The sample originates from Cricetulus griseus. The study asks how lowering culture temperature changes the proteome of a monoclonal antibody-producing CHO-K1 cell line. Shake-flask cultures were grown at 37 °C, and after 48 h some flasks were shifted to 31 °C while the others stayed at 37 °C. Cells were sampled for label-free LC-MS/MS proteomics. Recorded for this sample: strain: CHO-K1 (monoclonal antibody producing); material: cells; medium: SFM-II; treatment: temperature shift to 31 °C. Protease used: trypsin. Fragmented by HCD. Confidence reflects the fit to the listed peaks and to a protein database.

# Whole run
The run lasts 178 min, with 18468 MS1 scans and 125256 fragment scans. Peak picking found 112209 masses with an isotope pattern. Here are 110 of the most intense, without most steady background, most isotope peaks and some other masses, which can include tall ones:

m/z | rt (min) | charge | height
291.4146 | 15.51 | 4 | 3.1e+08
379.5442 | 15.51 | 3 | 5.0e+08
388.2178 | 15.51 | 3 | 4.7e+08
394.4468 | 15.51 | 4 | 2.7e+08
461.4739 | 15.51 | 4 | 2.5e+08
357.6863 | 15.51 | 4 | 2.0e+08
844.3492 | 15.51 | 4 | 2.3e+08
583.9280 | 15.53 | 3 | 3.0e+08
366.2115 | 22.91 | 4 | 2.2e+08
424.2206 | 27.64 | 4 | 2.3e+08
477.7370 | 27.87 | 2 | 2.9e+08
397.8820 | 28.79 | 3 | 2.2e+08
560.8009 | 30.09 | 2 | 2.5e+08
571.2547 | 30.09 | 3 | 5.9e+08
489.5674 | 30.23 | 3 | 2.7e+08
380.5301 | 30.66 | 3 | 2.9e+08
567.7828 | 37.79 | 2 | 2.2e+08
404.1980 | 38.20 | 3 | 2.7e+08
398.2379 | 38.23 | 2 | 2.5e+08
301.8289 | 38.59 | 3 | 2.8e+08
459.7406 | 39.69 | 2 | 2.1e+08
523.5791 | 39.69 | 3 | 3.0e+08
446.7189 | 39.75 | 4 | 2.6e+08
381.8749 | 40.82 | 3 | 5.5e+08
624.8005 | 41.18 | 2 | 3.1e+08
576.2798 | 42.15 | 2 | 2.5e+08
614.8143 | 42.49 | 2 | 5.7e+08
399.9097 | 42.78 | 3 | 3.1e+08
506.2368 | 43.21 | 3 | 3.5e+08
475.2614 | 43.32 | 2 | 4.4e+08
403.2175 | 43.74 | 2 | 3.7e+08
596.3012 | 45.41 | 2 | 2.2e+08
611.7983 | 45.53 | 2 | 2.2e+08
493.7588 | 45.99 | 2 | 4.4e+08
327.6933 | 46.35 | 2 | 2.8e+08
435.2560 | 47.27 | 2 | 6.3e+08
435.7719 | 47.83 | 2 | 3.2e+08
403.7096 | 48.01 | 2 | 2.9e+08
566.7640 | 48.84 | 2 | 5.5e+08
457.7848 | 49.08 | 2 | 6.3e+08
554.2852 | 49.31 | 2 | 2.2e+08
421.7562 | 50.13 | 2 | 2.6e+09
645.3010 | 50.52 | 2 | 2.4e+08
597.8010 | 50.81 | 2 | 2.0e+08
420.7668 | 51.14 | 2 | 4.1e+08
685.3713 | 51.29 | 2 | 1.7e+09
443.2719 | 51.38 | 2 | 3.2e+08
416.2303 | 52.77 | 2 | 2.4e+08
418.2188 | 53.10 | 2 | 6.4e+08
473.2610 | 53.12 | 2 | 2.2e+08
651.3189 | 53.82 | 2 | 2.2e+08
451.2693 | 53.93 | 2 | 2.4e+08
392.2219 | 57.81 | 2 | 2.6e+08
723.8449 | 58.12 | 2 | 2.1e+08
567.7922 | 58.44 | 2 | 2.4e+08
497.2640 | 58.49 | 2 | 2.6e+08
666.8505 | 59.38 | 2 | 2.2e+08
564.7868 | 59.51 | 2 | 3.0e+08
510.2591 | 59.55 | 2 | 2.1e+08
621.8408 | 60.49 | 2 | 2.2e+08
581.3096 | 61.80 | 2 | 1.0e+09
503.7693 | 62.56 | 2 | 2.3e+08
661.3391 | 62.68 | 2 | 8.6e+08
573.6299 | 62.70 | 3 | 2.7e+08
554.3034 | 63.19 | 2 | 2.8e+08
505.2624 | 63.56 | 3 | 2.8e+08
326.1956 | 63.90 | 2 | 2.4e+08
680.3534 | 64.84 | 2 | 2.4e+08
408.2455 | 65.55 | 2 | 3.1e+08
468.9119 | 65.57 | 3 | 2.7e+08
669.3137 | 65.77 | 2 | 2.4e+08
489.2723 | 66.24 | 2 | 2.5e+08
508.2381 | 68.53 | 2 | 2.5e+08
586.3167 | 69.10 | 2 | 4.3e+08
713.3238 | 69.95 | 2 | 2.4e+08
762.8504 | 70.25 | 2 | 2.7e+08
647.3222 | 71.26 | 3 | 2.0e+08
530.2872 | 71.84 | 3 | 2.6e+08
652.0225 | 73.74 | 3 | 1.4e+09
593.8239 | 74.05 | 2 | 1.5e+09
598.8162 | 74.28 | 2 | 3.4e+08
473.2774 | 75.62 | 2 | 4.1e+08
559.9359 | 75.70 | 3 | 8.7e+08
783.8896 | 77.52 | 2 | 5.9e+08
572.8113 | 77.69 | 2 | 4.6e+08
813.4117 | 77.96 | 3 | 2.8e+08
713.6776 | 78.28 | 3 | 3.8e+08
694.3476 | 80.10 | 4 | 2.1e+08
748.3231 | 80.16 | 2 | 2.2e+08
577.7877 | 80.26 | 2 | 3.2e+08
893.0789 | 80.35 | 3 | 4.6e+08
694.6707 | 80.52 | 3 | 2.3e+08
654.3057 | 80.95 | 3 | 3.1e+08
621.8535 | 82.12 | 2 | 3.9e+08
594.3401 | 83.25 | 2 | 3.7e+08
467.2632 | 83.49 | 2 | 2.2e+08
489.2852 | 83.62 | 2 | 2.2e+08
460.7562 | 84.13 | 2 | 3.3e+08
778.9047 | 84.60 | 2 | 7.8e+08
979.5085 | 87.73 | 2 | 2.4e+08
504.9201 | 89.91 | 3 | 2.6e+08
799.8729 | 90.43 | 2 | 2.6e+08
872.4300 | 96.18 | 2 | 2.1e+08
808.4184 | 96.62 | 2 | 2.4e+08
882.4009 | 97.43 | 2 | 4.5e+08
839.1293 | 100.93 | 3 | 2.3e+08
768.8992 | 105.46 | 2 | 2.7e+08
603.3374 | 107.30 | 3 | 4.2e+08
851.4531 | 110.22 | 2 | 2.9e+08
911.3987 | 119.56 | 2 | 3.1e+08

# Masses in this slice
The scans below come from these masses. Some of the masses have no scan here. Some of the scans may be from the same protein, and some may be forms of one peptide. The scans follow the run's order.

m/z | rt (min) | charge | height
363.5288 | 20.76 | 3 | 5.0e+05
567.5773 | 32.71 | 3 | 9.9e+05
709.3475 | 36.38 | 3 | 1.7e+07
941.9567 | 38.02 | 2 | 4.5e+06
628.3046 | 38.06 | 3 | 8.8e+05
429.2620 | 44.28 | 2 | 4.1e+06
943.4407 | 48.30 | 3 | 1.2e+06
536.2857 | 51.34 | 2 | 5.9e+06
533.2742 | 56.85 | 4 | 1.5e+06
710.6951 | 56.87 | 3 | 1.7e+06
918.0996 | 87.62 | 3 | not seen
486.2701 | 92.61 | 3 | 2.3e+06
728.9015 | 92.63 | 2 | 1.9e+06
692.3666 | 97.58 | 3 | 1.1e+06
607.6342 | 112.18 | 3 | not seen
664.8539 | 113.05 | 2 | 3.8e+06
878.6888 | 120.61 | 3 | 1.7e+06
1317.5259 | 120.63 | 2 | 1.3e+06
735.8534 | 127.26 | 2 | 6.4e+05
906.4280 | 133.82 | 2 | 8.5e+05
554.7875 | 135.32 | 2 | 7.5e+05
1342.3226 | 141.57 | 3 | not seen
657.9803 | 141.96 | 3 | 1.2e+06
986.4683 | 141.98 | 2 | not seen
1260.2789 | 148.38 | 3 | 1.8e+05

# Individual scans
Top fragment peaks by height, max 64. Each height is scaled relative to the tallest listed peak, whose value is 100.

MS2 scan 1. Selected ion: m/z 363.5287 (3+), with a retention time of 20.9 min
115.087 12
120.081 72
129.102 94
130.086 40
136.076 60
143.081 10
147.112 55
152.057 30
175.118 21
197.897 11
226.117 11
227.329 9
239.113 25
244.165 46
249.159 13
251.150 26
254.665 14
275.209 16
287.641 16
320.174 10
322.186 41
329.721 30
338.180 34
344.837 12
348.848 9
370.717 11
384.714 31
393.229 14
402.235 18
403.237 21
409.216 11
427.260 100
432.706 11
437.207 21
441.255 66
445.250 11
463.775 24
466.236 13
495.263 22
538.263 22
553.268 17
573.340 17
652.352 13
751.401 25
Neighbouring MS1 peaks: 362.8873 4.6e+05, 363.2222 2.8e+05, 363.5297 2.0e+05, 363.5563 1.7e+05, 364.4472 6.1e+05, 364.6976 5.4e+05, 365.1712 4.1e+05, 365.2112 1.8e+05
Interpreted peaks: 129.10 y1-H2O, 130.09 y1-NH3, 147.11 y1, 320.17 b3-H2O, 338.18 b3, 466.24 y4, 495.26 y9++, 553.27 y5, 751.40 y7
Best candidate: VTHVVSSTMK [secure]

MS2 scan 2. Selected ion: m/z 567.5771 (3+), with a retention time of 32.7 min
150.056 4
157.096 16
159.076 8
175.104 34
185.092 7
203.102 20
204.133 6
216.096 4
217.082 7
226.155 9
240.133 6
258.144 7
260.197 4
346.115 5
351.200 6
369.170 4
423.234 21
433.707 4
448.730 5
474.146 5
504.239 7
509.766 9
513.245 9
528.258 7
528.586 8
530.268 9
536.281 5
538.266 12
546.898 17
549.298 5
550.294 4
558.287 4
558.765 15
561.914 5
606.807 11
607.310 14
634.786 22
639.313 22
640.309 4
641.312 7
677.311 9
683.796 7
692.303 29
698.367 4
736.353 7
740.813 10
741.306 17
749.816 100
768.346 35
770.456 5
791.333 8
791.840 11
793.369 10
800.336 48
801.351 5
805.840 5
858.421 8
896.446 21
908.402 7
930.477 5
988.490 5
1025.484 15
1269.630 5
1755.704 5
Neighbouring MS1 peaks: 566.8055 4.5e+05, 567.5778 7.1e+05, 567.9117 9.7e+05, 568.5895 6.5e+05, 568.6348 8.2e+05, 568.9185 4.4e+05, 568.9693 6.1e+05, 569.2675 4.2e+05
Interpreted peaks: 175.10 a2, 185.09 b2-H2O, 203.10 b2, 217.08 int TD, 240.13 int EK-H2O, 258.14 int EK, 423.23 y3, 448.73 y7++, 474.15 int DDNE, 504.24 y8-H2O++, 513.25 y8++, 538.27 y4, 561.91 precursor-NH3+++, 634.79 y10++, 639.31 y5, 683.80 y11-NH3++, 692.30 y11++, 740.81 y12-H2O++, 741.31 y12-NH3++, 749.82 y12++, 768.35 y6, 791.33 y13-H2O++, 791.84 y13-NH3++, 800.34 y13++, 896.45 y7, 1025.48 y8
Best candidate: TTDDNEEKETDTFR [secure]

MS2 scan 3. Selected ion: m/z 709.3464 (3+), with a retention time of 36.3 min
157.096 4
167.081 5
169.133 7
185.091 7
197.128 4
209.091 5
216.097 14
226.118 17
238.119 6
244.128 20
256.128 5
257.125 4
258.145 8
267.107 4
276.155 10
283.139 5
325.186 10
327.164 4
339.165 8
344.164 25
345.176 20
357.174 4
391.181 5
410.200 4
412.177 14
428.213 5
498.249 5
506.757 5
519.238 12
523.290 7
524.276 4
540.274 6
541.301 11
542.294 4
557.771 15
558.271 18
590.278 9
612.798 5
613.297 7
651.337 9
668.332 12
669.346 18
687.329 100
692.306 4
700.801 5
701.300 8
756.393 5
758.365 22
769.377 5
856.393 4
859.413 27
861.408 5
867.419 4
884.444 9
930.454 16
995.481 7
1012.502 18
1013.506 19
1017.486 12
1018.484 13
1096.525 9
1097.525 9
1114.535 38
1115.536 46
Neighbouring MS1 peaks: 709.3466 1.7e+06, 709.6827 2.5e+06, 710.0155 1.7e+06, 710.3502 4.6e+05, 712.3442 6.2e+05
Interpreted peaks: 157.10 int PS-CO, 167.08 int PS-H2O, 169.13 int PV-CO, 185.09 int PS, 197.13 int PV, 216.10 int QS, 226.12 b2-H2O, 238.12 int PSA-H2O, 244.13 b2, 256.13 int PSA, 257.13 int QQ, 258.15 y2-H2O, 276.16 y2, 325.19 int PVQ, 327.16 b3-H2O, 344.16 y7++, 345.18 b3, 357.17 int PSAT, 391.18 y3, 428.21 int PSATA, 506.76 b9++, 519.24 y5, 523.29 b5-H2O, 540.27 int PVQSQ, 541.30 b5, 557.77 y12++, 558.27 y12++ isotope, 590.28 y6, 612.80 y13-H2O++, 613.30 y13-H2O++ isotope, 651.34 b6-H2O, 668.33 int PVQSQQ, 687.33 y7, 756.39 b7, 758.37 y8, 859.41 y9, 867.42 b8-NH3, 884.44 b8, 930.45 y10, 995.48 b9-NH3, 1012.50 b9, 1013.51 b9 isotope, 1017.49 y11, 1018.48 y11 isotope, 1096.53 y12-H2O, 1097.53 y12-H2O isotope, 1114.54 y12, 1115.54 y12 isotope
Best candidate: DKTPVQSQQPSATAPAGADEK [secure]

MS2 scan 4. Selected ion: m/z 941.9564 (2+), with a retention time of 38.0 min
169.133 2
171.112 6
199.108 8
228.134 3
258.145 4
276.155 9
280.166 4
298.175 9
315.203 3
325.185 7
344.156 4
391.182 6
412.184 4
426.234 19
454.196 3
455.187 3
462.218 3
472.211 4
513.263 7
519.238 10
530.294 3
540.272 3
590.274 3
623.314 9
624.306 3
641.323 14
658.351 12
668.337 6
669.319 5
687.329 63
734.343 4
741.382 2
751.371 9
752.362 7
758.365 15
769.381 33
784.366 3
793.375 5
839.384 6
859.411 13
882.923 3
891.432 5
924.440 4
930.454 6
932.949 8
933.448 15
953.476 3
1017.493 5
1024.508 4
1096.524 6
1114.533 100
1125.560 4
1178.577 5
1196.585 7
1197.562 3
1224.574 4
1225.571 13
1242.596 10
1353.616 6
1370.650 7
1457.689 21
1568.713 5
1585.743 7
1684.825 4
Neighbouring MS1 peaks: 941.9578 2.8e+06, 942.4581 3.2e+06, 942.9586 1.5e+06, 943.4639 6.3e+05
Relative to scan 3, the neutral mass is about 243.12 Da lighter. Shared peaks include scan 3's y5, y6, y7, y8, y9, y10, y11 and y12. Shifted by that mass: that scan's b5 to 298.18 (b3 here), b7 to 513.26 (b5 here), b8 to 641.32 (b6 here), b9 to 769.38 (b7 here).
Interpreted peaks: 171.11 a2, 199.11 b2, 228.13 int VQ, 258.15 y2-H2O, 276.16 y2, 280.17 b3-H2O, 298.18 b3, 325.19 int PVQ, 344.16 int QSQ, 391.18 y3, 412.18 int PAGAD, 426.23 b4, 462.22 y4, 472.21 int QSQQ, 513.26 b5, 519.24 y5, 540.27 int PVQSQ, 590.27 y6, 623.31 b6-H2O, 624.31 b6-NH3, 641.32 b6, 668.34 int PVQSQQ, 669.32 y7-H2O, 687.33 y7, 741.38 a7, 751.37 b7-H2O, 752.36 b7-NH3, 758.37 y8, 769.38 b7, 784.37 y16-H2O++, 793.38 y16++, 859.41 y9, 882.92 y18-NH3++, 891.43 y18++, 930.45 y10, 932.95 precursor-H2O++, 933.45 precursor-NH3++, 953.48 b9, 1017.49 y11, 1024.51 b10, 1096.52 y12-H2O, 1114.53 y12, 1125.56 b11, 1178.58 b12-H2O, 1196.59 b12, 1224.57 y13-H2O, 1225.57 y13-NH3, 1242.60 y13, 1353.62 y14-NH3, 1370.65 y14, 1457.69 y15, 1568.71 y16-NH3, 1585.74 y16, 1684.83 y17
Best candidate: TPVQSQQPSATAPAGADEK [secure]

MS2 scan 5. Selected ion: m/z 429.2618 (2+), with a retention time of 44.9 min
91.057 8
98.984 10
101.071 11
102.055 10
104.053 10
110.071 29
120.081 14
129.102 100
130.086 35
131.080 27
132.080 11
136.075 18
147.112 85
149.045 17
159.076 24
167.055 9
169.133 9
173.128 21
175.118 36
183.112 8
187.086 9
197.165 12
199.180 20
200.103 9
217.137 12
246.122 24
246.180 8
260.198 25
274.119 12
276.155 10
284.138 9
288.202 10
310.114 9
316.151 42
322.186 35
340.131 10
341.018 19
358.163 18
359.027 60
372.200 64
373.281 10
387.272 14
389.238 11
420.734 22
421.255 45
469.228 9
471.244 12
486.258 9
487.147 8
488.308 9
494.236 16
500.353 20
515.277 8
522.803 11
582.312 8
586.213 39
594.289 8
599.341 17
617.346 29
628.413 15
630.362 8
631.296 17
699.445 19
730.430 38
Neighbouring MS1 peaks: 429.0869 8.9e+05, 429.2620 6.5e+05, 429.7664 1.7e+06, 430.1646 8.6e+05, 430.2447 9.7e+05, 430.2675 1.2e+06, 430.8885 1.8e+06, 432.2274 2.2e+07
Interpreted peaks: 101.07 imm. Q, 131.08 a2, 159.08 b2, 175.12 y1, 288.20 y2, 387.27 y3, 500.35 y4, 628.41 y5, 699.45 y6
Best candidate: SAAQIVIR [probable]

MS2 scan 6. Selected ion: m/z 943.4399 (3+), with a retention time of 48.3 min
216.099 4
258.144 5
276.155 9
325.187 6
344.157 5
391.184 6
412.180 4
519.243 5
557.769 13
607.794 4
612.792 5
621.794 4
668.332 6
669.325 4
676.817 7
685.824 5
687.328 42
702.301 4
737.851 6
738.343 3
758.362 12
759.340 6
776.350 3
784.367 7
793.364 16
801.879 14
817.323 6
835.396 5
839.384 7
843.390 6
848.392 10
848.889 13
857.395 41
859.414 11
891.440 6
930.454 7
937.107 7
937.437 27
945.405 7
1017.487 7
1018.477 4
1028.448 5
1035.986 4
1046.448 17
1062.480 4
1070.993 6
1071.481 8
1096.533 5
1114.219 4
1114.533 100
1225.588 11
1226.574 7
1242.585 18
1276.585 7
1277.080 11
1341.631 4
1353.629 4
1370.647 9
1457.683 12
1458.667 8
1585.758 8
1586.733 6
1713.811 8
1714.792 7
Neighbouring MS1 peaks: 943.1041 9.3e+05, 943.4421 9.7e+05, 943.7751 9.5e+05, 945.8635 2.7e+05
Relative to scan 3, the neutral mass is about 702.28 Da heavier. Recurring here: scan 3's y5, y7, y8, y9, y10, y11, y12 and y12++. Moved by the same mass: that scan's b7 to 1458.67 (b13 here), b8 to 1586.73 (b14 here), b9 to 1714.79 (b15 here).
Interpreted peaks: 216.10 int QS, 258.14 y2-H2O, 276.16 y2, 325.19 int PVQ, 344.16 int QSQ, 391.18 y3, 412.18 int PAGAD, 519.24 y5, 557.77 y12++, 612.79 y13-H2O++, 621.79 y13++, 668.33 int PVQSQQ, 669.33 y7-H2O, 676.82 y14-H2O++, 685.82 y14++, 687.33 y7, 758.36 y8, 784.37 y16-H2O++, 793.36 y16++, 848.89 b15-H2O++, 859.41 y9, 891.44 y18++, 930.45 y10, 937.44 precursor-H2O+++, 1017.49 y11, 1035.99 b19++, 1062.48 b20-H2O++, 1071.48 b20++, 1096.53 y12-H2O, 1114.53 y12, 1225.59 y13-NH3, 1242.59 y13, 1277.08 b25++, 1341.63 b26++, 1353.63 b12-H2O, 1370.65 y14, 1457.68 y15, 1458.67 b13, 1585.76 y16, 1586.73 b14, 1714.79 b15
Best candidate: [Carbamyl]-MEEGGRDKTPVQSQQPSATAPAGADEK [uncertain]

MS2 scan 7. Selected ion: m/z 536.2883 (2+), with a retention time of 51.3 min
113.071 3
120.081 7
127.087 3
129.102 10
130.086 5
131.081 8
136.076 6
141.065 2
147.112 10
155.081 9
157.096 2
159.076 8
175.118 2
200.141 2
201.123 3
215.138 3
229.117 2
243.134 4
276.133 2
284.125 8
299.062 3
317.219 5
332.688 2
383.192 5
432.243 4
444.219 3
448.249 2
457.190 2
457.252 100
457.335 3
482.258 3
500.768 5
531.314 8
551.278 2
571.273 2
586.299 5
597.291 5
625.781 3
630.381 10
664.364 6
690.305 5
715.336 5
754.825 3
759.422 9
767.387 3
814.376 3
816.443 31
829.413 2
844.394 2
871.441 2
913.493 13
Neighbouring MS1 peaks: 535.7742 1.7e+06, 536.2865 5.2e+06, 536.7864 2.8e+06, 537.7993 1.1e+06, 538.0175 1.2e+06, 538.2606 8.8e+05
Interpreted peaks: 127.09 int PG-CO, 129.10 y1-H2O, 130.09 y1-NH3, 131.08 a2, 141.07 b2-H2O, 147.11 y1, 155.08 int PG, 159.08 b2, 201.12 int EV-CO, 229.12 int EV, 284.13 int PGE, 317.22 y3, 383.19 int PGEV, 432.24 y4, 448.25 y9-H2O++, 457.25 y9++, 482.26 int PGEVV, 500.77 y10++, 531.31 y5, 597.29 int PGEVVD, 630.38 y6, 759.42 y7, 816.44 y8, 913.49 y9
Best candidate: ASPGEVVDAVK [secure]

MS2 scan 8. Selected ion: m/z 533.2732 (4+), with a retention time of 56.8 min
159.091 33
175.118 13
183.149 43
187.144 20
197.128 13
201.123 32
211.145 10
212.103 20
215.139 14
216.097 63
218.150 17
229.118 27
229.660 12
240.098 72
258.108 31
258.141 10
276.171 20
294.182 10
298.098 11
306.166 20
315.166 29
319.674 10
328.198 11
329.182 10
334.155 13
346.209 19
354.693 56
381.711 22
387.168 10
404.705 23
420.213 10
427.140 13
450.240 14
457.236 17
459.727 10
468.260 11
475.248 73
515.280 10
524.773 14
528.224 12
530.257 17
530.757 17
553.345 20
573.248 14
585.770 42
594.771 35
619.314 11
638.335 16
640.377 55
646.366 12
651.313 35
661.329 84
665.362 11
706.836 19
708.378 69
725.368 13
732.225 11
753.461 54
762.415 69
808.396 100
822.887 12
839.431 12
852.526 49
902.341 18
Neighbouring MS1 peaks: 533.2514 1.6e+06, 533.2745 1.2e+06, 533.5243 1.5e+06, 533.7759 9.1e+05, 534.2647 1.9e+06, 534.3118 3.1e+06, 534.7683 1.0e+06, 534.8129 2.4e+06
Interpreted peaks: 276.17 b2, 294.18 b5++, 381.71 y6++, 450.24 y7++, 530.26 y8++, 530.76 y8++ isotope, 585.77 y9-H2O++, 594.77 y9++, 619.31 b15+++, 651.31 y10++, 665.36 y5, 706.84 y11-NH3++, 762.42 y6, 822.89 y13++
Best candidate: FKPITNQIEC[Carbamidomethyl]HPYLNQK [secure]
Looks chimeric with: EQFWEQAK, charge 2, m/z 533.25; its peaks: 218.15 y2, 258.11 b2, 346.21 y3, 475.25 y4, 661.33 y5, 808.40 y6

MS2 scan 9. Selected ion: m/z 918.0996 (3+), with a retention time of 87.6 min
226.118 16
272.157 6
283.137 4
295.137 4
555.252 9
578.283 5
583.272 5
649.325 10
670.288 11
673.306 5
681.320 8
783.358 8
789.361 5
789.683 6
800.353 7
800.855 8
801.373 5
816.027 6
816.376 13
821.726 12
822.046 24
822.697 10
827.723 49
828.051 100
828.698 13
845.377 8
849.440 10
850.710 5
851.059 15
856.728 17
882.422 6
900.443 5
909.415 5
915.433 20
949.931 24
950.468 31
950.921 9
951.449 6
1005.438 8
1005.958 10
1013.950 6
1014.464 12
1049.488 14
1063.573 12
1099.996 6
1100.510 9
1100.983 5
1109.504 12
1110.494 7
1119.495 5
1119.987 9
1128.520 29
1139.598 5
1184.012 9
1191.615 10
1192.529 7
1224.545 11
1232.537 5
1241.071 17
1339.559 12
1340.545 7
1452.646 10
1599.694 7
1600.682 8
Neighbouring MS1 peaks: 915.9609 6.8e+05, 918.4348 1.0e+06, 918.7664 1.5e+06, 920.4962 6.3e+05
Interpreted peaks: 272.16 b3, 283.14 int PQG, 555.25 y9++, 670.29 y11++, 681.32 y5, 800.35 y13++, 800.86 y13++ isotope, 856.73 y23+++, 915.43 y7, 949.93 y16++, 1005.44 y17-NH3++, 1013.95 y17++, 1049.49 y18++, 1100.00 y19++, 1109.50 y9, 1119.50 y20-H2O++, 1119.99 y20-NH3++, 1128.52 y20++, 1184.01 y21-NH3++, 1192.53 y21++, 1224.55 y10, 1232.54 y22-NH3++, 1241.07 y22++, 1339.56 y11, 1452.65 y12, 1599.69 y13
Best candidate: ALSPQGTAQGELFLDDGHSFNYQTR [secure]

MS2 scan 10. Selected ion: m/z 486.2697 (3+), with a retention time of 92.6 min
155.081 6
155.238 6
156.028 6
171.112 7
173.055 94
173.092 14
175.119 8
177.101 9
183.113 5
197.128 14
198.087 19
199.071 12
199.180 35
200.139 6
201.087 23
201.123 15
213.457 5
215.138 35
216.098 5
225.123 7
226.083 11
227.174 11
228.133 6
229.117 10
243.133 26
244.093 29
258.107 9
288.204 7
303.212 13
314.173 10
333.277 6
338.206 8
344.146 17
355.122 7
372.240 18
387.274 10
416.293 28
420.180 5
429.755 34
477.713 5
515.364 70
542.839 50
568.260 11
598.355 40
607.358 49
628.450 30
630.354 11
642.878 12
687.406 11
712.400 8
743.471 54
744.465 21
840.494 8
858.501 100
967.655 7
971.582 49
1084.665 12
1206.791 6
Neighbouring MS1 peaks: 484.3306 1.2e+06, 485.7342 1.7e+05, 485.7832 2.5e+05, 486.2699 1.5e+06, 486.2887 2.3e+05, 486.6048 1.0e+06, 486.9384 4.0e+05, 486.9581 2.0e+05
Interpreted peaks: 173.06 b2, 173.09 int AE-CO, 199.18 int LL-CO, 200.14 y3-NH3++, 201.09 int AE, 201.12 int LD-CO, 215.14 int EL-CO, 216.10 a3, 225.12 int EL-H2O, 226.08 b3-H2O, 227.17 int LL, 229.12 int LD, 243.13 int EL, 244.09 b3, 258.11 int GAE, 303.21 y2, 314.17 int AEL, 344.15 int LDD, 355.12 b4-H2O, 372.24 y6++, 416.29 y3, 429.76 y7++, 515.36 y4, 542.84 y9++, 598.36 y10-H2O++, 607.36 y10++, 628.45 y5, 642.88 y11++, 743.47 y6, 840.49 y7-H2O, 858.50 y7, 971.58 y8, 1084.67 y9
Best candidate: DGAELLDDIVIRK [secure]

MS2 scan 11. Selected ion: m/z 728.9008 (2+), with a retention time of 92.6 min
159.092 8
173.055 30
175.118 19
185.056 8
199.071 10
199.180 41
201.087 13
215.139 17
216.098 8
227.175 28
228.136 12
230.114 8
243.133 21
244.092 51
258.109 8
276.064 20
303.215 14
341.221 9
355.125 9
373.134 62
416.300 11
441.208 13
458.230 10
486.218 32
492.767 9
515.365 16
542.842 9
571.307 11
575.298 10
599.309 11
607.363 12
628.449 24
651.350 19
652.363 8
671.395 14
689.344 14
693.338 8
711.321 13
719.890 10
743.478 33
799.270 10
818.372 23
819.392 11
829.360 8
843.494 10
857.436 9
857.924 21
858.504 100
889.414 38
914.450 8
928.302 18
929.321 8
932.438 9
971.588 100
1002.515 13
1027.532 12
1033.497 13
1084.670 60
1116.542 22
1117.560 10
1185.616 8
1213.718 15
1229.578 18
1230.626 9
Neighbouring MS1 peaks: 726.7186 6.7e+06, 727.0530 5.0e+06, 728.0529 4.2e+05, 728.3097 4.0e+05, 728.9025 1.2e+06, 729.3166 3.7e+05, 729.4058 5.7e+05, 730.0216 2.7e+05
Same neutral mass as scan 10, in a different charge state and at about the same time. Shared peaks include that scan's y4, y5, y6, y7, y8, y9, y9++ and y10++.
Interpreted peaks: 173.06 b2, 199.18 int LL-CO, 201.09 int AE, 215.14 int EL-CO, 216.10 a3, 227.18 int LL, 243.13 int EL, 244.09 b3, 258.11 int GAE, 303.22 y2, 355.13 b4-H2O, 373.13 b4, 416.30 y3, 486.22 b5, 515.37 y4, 542.84 y9++, 571.31 a6, 599.31 b6, 607.36 y10++, 628.45 y5, 671.40 y12++, 719.89 precursor-H2O++, 743.48 y6, 829.36 b8, 858.50 y7, 971.59 y8, 1084.67 y9, 1213.72 y10
Best candidate: DGAELLDDIVIRK [secure]

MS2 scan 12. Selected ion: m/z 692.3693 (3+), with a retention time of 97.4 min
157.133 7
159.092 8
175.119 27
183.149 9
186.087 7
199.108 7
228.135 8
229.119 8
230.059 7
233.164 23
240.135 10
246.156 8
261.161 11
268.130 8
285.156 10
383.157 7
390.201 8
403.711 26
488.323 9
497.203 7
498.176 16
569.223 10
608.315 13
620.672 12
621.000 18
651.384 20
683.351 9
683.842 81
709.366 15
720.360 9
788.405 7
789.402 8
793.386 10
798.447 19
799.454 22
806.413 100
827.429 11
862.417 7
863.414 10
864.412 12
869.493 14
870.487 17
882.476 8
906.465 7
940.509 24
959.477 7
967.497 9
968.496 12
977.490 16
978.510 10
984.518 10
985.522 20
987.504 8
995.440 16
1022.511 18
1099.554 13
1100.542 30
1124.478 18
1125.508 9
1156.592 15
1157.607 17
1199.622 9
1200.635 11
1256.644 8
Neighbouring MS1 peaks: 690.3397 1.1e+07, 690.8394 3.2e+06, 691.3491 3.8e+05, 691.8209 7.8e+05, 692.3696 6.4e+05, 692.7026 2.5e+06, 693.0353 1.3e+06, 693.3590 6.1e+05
Interpreted peaks: 175.12 y1, 246.16 y2, 403.71 y7++, 608.32 y5, 709.37 y6, 788.41 y7-H2O, 789.40 y7-NH3, 806.41 y7, 827.43 b7, 906.47 b16-H2O++, 940.51 b8, 1022.51 y9, 1156.59 b10
Best candidate: VKQENLDLICIPTSFQAR [secure]

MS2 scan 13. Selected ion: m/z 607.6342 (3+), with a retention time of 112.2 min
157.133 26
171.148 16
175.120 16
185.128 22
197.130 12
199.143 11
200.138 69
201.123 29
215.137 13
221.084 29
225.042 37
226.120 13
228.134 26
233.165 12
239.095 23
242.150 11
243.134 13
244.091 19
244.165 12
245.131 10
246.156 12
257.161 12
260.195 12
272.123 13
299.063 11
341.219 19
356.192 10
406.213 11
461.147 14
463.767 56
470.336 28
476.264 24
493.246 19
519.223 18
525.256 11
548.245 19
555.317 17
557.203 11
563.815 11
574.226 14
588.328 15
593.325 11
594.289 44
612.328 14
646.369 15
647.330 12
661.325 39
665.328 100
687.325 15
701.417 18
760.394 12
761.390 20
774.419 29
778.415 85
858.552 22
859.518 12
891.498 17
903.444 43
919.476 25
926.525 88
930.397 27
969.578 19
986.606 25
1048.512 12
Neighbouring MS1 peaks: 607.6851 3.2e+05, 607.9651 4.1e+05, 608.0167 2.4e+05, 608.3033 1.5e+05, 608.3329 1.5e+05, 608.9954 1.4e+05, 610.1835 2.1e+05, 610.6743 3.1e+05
Interpreted peaks: 257.16 y2-H2O, 341.22 int IIN, 406.21 y3, 461.15 b4, 493.25 y4, 557.20 b5-NH3, 574.23 b5, 594.29 y5, 647.33 y6-H2O, 665.33 y6, 687.33 b6, 760.39 y7-H2O, 761.39 y7-NH3, 778.42 y7, 891.50 y8, 930.40 b8
Best candidate: GNC[Carbamidomethyl]EIINELLATSMQK [secure]

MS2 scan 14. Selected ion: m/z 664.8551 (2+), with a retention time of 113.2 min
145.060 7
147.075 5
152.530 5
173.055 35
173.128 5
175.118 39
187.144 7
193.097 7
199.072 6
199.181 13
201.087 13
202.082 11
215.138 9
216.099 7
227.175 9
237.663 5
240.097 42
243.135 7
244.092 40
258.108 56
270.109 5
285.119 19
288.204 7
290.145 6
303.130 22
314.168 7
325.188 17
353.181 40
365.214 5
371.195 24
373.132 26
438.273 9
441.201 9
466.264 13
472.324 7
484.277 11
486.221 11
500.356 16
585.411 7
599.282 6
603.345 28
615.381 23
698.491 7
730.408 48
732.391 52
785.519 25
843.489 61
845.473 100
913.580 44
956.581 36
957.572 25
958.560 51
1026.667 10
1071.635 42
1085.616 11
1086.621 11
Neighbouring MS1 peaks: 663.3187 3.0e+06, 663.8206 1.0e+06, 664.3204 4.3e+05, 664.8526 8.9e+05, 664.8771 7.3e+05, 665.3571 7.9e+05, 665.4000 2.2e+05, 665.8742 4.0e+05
Against scan 11, this peptide measures about 128.09 Da lighter. Shared peaks include that scan's b2, b3, b4 and b5. Moved by the same mass: that scan's y2 to 175.12 (y1 here), y3 to 288.20 (y2 here), y5 to 500.36 (y4 here), y6 to 615.38 (y5 here), y7 to 730.41 (y6 here).
Interpreted peaks: 145.06 a2, 173.06 b2, 175.12 y1, 216.10 a3, 244.09 b3, 288.20 y2, 314.17 int AEL, 373.13 b4, 486.22 b5, 500.36 y4, 615.38 y5, 730.41 y6, 843.49 y7, 956.58 y8, 1085.62 y9, 1086.62 y9 isotope
Best candidate: DGAELLDDIVIR [secure]
Looks chimeric with: EQLILESLLDR, charge 2, m/z 664.88; its peaks: 258.11 b2, 290.15 y2, 371.20 b3, 484.28 b4, 603.35 y5, 732.39 y6, 845.47 y7, 958.56 y8, 1071.64 y9

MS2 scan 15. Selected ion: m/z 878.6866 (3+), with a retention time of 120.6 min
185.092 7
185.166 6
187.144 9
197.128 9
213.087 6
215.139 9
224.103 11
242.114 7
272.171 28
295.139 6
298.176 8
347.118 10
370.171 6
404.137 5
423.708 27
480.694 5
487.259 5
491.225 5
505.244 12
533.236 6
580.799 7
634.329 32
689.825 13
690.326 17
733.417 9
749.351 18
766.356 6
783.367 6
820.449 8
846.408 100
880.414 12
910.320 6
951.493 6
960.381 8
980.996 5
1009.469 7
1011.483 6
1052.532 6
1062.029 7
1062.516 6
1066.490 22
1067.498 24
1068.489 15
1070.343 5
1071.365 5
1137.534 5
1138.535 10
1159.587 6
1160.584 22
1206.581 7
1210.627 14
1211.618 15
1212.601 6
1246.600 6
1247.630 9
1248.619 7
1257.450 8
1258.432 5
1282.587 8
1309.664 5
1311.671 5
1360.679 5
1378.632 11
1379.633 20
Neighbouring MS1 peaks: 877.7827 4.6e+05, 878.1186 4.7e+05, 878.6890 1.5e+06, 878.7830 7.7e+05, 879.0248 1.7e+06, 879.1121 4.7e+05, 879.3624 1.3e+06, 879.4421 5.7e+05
Interpreted peaks: 185.09 int PD-CO, 213.09 int PD, 224.10 int PGS-H2O, 242.11 int PGS, 272.17 y2, 347.12 int WC[Carbamidomethyl], 370.17 int PGSAG, 404.14 int GWC[Carbamidomethyl], 423.71 y7++, 487.26 y4, 505.24 y8++, 533.24 int PGSAGY, 634.33 y5, 689.83 y13++, 690.33 y13++ isotope, 749.35 y6, 846.41 y7, 910.32 b8, 1009.47 y8, 1066.49 y9, 1067.50 y9 isotope, 1070.34 b9, 1137.53 y10, 1378.63 y13
Best candidate: DGSDYEGWC[Carbamidomethyl]WPGSAGYPDFTNPR [secure]
Looks chimeric with: LTTPTYGDLNHLVSATMSGVTTSLR, charge 3, m/z 879.11; its peaks: 215.14 b2, 733.42 y7, 820.45 y8, 951.49 y9, 1052.53 y10

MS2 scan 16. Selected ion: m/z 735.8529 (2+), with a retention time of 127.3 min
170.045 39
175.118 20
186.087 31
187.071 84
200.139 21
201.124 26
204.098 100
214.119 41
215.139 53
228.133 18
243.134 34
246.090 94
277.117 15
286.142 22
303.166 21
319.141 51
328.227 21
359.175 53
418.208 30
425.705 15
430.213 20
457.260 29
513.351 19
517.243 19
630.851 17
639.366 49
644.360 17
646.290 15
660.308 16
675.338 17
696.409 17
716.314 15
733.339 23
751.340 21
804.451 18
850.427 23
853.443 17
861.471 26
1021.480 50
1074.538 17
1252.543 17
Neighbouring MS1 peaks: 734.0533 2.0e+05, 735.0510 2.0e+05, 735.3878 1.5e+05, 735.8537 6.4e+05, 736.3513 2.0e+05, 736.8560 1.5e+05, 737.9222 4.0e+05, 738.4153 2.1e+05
Interpreted peaks: 186.09 y2-H2O, 187.07 y2-NH3, 200.14 int NL-CO, 204.10 y2, 214.12 int VN, 228.13 int NL, 246.09 b2, 286.14 y3-NH3, 303.17 y3, 319.14 int NGF, 359.18 b3, 418.21 int FVNG, 430.21 b4, 517.24 b5, 733.34 b7-H2O, 751.34 b7, 850.43 b8, 1021.48 b10
Best candidate: MNLASSFVNGFVNA [secure]

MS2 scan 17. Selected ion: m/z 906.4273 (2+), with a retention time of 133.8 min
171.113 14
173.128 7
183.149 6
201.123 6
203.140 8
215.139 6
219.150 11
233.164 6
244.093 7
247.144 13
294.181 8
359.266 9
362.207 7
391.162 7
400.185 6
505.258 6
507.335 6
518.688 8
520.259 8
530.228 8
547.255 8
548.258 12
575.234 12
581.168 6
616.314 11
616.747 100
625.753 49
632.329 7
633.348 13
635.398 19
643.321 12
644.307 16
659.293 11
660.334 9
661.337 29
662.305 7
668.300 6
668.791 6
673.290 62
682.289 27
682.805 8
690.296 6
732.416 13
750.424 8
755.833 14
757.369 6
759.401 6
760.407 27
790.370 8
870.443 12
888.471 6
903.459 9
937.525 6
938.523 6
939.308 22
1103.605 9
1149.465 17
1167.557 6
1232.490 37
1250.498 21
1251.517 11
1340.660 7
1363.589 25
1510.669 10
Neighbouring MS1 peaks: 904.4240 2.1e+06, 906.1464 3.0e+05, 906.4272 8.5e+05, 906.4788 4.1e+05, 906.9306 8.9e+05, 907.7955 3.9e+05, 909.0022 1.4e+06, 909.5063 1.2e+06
Interpreted peaks: 171.11 int VA, 203.14 y2, 215.14 int LT, 219.15 int FV-CO, 247.14 int FV, 362.21 int TLF, 518.69 b9++, 575.23 b10++, 581.17 b5, 616.75 b11-H2O++, 625.75 b11++, 673.29 b12-H2O++, 682.29 b12++, 755.83 b13++, 939.31 b8, 1103.61 y10, 1149.47 b10, 1232.49 b11-H2O, 1250.50 b11, 1363.59 b12, 1510.67 b13
Best candidate: SSDC[Carbamidomethyl]MKDDPLTLFVAL [secure]

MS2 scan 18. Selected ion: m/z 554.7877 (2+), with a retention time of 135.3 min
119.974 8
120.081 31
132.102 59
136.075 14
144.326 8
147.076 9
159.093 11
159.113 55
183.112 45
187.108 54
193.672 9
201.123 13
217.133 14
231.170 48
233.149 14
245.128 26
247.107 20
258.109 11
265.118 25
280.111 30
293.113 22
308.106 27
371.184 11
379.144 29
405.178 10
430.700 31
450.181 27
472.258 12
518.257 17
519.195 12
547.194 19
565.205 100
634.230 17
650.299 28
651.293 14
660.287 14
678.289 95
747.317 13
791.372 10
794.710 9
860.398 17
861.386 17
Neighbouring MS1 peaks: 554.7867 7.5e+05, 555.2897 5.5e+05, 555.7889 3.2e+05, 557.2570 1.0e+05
Interpreted peaks: 120.08 imm. F, 132.10 y1, 159.11 int SV-CO, 183.11 int IS-H2O, 187.11 int SV, 201.12 int IS, 231.17 y2, 258.11 int AAD, 280.11 a2, 308.11 b2, 379.14 b3, 405.18 int FAAD, 450.18 b4, 547.19 b5-H2O, 565.21 b5, 650.30 a6, 660.29 b6-H2O, 678.29 b6, 791.37 b7, 860.40 b8-H2O
Best candidate: C[Carbamidomethyl]FAADIISVL [secure]

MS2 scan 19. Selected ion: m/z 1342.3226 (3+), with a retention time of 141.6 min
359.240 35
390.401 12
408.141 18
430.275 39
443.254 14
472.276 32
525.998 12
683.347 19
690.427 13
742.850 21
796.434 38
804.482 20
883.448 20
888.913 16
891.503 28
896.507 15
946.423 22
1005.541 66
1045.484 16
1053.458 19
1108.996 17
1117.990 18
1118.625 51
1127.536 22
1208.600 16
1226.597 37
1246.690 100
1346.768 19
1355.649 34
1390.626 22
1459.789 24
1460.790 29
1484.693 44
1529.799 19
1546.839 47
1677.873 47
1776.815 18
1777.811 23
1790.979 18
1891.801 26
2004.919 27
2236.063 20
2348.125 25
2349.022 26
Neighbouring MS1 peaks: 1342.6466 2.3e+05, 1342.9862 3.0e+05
Interpreted peaks: 359.24 y3, 408.14 int YED, 430.28 y4, 683.35 b6, 690.43 y6, 742.85 b13++, 796.43 b7, 804.48 y7, 888.91 b15++, 891.50 y8, 946.42 b16++, 1005.54 y9, 1109.00 b19-H2O++, 1117.99 b19++, 1118.63 y10, 1127.54 b10, 1208.60 b11-H2O, 1226.60 b11, 1246.69 y11, 1355.65 b12, 1459.79 y13, 1460.79 y13 isotope, 1484.69 b13, 1529.80 y14-NH3, 1546.84 y14, 1677.87 y15, 1776.82 b15, 1777.81 b15 isotope, 1790.98 y16, 1891.80 b16, 2004.92 b17, 2348.13 b20
Best candidate: HGVFLELSEDVEEYEDLTEIMSNVQLNSNFLALAR [secure]

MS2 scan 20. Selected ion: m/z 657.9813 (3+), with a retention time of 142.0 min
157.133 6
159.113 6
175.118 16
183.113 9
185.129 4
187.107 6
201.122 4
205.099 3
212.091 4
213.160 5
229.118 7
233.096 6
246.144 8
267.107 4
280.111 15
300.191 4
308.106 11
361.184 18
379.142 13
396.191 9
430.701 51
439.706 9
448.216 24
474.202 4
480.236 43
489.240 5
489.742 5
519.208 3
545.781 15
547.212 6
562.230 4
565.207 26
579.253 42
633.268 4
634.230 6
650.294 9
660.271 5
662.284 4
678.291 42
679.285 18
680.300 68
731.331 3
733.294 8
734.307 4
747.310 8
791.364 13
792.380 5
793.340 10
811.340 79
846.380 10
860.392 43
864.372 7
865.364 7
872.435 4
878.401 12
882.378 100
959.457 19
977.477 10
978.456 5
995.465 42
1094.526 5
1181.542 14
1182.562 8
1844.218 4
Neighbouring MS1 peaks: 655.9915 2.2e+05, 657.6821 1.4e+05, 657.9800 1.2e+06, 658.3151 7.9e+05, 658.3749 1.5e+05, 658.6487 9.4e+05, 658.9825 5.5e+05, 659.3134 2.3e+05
Relative to scan 18, the neutral mass is about 863.36 Da heavier. Shared peaks include that scan's b2, b3, b5, b6 and b7. Shifted by that mass: scan 18's y1 to 995.47 (y9 here), y2 to 1094.53 (y10 here).
Interpreted peaks: 157.13 int LA-CO, 159.11 int SV-CO, 175.12 y1, 183.11 int IS-H2O, 185.13 int LA, 187.11 int SV, 201.12 int IS, 205.10 int MT-CO, 213.16 int VL, 229.12 int DI, 233.10 int MT, 280.11 a2, 300.19 int ISV, 308.11 b2, 361.18 y3, 379.14 b3, 448.22 y4, 562.23 y5-NH3, 565.21 b5, 579.25 y5, 650.29 a6, 660.27 b6-H2O, 662.28 y6-H2O, 678.29 b6, 680.30 y6, 791.36 b7, 793.34 y7-H2O, 811.34 y7, 860.39 b8-H2O, 864.37 y8-H2O, 865.36 y8-NH3, 878.40 b8, 882.38 y8, 959.46 b9-H2O, 977.48 b9, 995.47 y9, 1094.53 y10, 1181.54 y11
Best candidate: C[Carbamidomethyl]FAADIISVLAMTMSGER [secure]

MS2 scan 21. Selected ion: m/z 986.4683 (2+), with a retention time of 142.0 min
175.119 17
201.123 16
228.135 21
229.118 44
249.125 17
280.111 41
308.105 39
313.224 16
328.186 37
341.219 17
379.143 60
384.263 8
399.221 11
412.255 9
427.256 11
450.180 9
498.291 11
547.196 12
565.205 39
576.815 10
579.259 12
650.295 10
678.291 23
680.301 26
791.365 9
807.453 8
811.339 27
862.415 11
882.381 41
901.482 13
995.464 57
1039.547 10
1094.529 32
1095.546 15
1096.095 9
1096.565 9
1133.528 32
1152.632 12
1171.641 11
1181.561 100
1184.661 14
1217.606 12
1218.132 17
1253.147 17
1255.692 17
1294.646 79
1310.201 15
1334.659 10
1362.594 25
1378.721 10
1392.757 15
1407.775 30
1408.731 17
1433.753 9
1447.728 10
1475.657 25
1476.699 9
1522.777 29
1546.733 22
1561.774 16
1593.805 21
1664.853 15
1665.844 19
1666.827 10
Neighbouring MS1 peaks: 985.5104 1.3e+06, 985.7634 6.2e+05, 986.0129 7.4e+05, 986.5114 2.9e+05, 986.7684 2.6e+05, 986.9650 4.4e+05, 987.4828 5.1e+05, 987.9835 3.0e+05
Same neutral mass as scan 20, in a different charge state and at about the same time. Shared peaks include that scan's y1, y5, y6, y7, y8, y9, y10 and y11.
Interpreted peaks: 175.12 y1, 201.12 int IS, 229.12 int DI, 280.11 a2, 308.11 b2, 379.14 b3, 450.18 b4, 547.20 b5-H2O, 565.21 b5, 579.26 y5, 650.30 a6, 678.29 b6, 680.30 y6, 791.37 b7, 811.34 y7, 882.38 y8, 995.46 y9, 1094.53 y10, 1181.56 y11, 1294.65 y12, 1522.78 y14, 1593.81 y15, 1664.85 y16, 1665.84 y16 isotope
Best candidate: C[Carbamidomethyl]FAADIISVLAMTMSGER [secure]
Looks chimeric with: IGGILANELSVDEAALHAAVIAINEAIDR, charge 3, m/z 986.86; its peaks: 228.14 b3, 341.22 b4, 1184.66 y11, 1255.69 y12, 1392.76 y13

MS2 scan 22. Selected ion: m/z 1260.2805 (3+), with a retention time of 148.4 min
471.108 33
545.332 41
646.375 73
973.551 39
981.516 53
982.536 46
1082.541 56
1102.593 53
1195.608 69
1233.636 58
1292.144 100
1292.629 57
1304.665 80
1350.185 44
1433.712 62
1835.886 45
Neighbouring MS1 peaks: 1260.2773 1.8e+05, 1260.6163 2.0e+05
Interpreted peaks: 545.33 y5, 646.38 y6, 973.55 y9, 1102.59 y10, 1195.61 b11, 1233.64 y11, 1304.67 y12, 1433.71 y13
Best candidate: DVPLNC[Carbamidomethyl]NGLVIPSNTSFLDTWEAMEDLVTEGLVK at M+2 [favoured] or DVPLNC[Carbamidomethyl]NGLVIPSN[Deamidated]TSFLDTWEAMEDLVTEGLVK at M+1 [outside chance]
Either deamidation, or the instrument picked a heavier isotope.

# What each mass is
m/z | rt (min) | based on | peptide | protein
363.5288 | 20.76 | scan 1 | VTHVVSSTMK | Shcbp1
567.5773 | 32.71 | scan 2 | TTDDNEEKETDTFR | Itih5
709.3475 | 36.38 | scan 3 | DKTPVQSQQPSATAPAGADEK | Psmd2
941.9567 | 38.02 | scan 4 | TPVQSQQPSATAPAGADEK | Psmd2
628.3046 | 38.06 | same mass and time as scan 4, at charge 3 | TPVQSQQPSATAPAGADEK | Psmd2
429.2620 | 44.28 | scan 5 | SAAQIVIR | Akr1e2
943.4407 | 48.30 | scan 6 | [Carbamyl]-MEEGGRDKTPVQSQQPSATAPAGADEK (uncertain) | Psmd2, if the peptide is right
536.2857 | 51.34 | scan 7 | ASPGEVVDAVK | Akr1e2
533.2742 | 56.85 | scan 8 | FKPITNQIEC[Carbamidomethyl]HPYLNQK | Akr1e2
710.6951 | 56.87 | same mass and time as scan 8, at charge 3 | FKPITNQIEC[Carbamidomethyl]HPYLNQK | Akr1e2
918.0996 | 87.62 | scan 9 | ALSPQGTAQGELFLDDGHSFNYQTR | Ganab
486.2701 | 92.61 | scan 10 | DGAELLDDIVIRK | Akr1e2
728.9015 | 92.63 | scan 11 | DGAELLDDIVIRK | Akr1e2
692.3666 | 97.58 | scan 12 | VKQENLDLICIPTSFQAR | Rpia
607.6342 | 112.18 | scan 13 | GNC[Carbamidomethyl]EIINELLATSMQK | Shcbp1
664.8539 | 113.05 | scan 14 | DGAELLDDIVIR | Akr1e2
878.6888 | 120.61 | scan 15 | DGSDYEGWC[Carbamidomethyl]WPGSAGYPDFTNPR | Ganab
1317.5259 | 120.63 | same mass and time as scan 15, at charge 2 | DGSDYEGWC[Carbamidomethyl]WPGSAGYPDFTNPR | Ganab
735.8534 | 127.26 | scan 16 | MNLASSFVNGFVNA | Psmd2
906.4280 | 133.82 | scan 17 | SSDC[Carbamidomethyl]MKDDPLTLFVAL | Ganab
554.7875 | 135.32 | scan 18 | C[Carbamidomethyl]FAADIISVL | Psmd2
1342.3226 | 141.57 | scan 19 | HGVFLELSEDVEEYEDLTEIMSNVQLNSNFLALAR | Psmd2
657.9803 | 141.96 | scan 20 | C[Carbamidomethyl]FAADIISVLAMTMSGER | Psmd2
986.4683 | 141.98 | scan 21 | C[Carbamidomethyl]FAADIISVLAMTMSGER | Psmd2
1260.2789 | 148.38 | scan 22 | DVPLNC[Carbamidomethyl]NGLVIPSNTSFLDTWEAMEDLVTEGLVK at M+2 (uncertain) | Akr1e2

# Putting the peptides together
- Scans 1 and 13: 2 peptides of SHC SH2 domain-binding protein 1 (Shcbp1, G3I3N1). These scans cover residues 331-340 and 607-622 of its 668 residues.
- Scans 3, 4, 16, 18, 19, 20 and 21: 6 peptides of 26S proteasome non-ATPase regulatory subunit 2 (Psmd2, A0A061IBI6). These scans cover residues 7-27, 120-137, 301-335 and 370-383 of its 908 residues. Scan 6 may belong here too.
- Scans 5, 7, 8, 10, 11, 14 and 22: 6 peptides of 1,5-anhydro-D-fructose reductase (Akr1e2, G3GR83). These scans cover residues 14-24, 113-146, 169-185, 209-221 and 229-236 of its 301 residues.
- Scans 9, 15 and 17: 3 peptides of Neutral alpha-glucosidase AB (Ganab, A0A8C2MU62). These scans cover residues 516-538 and 841-879 of its 966 residues.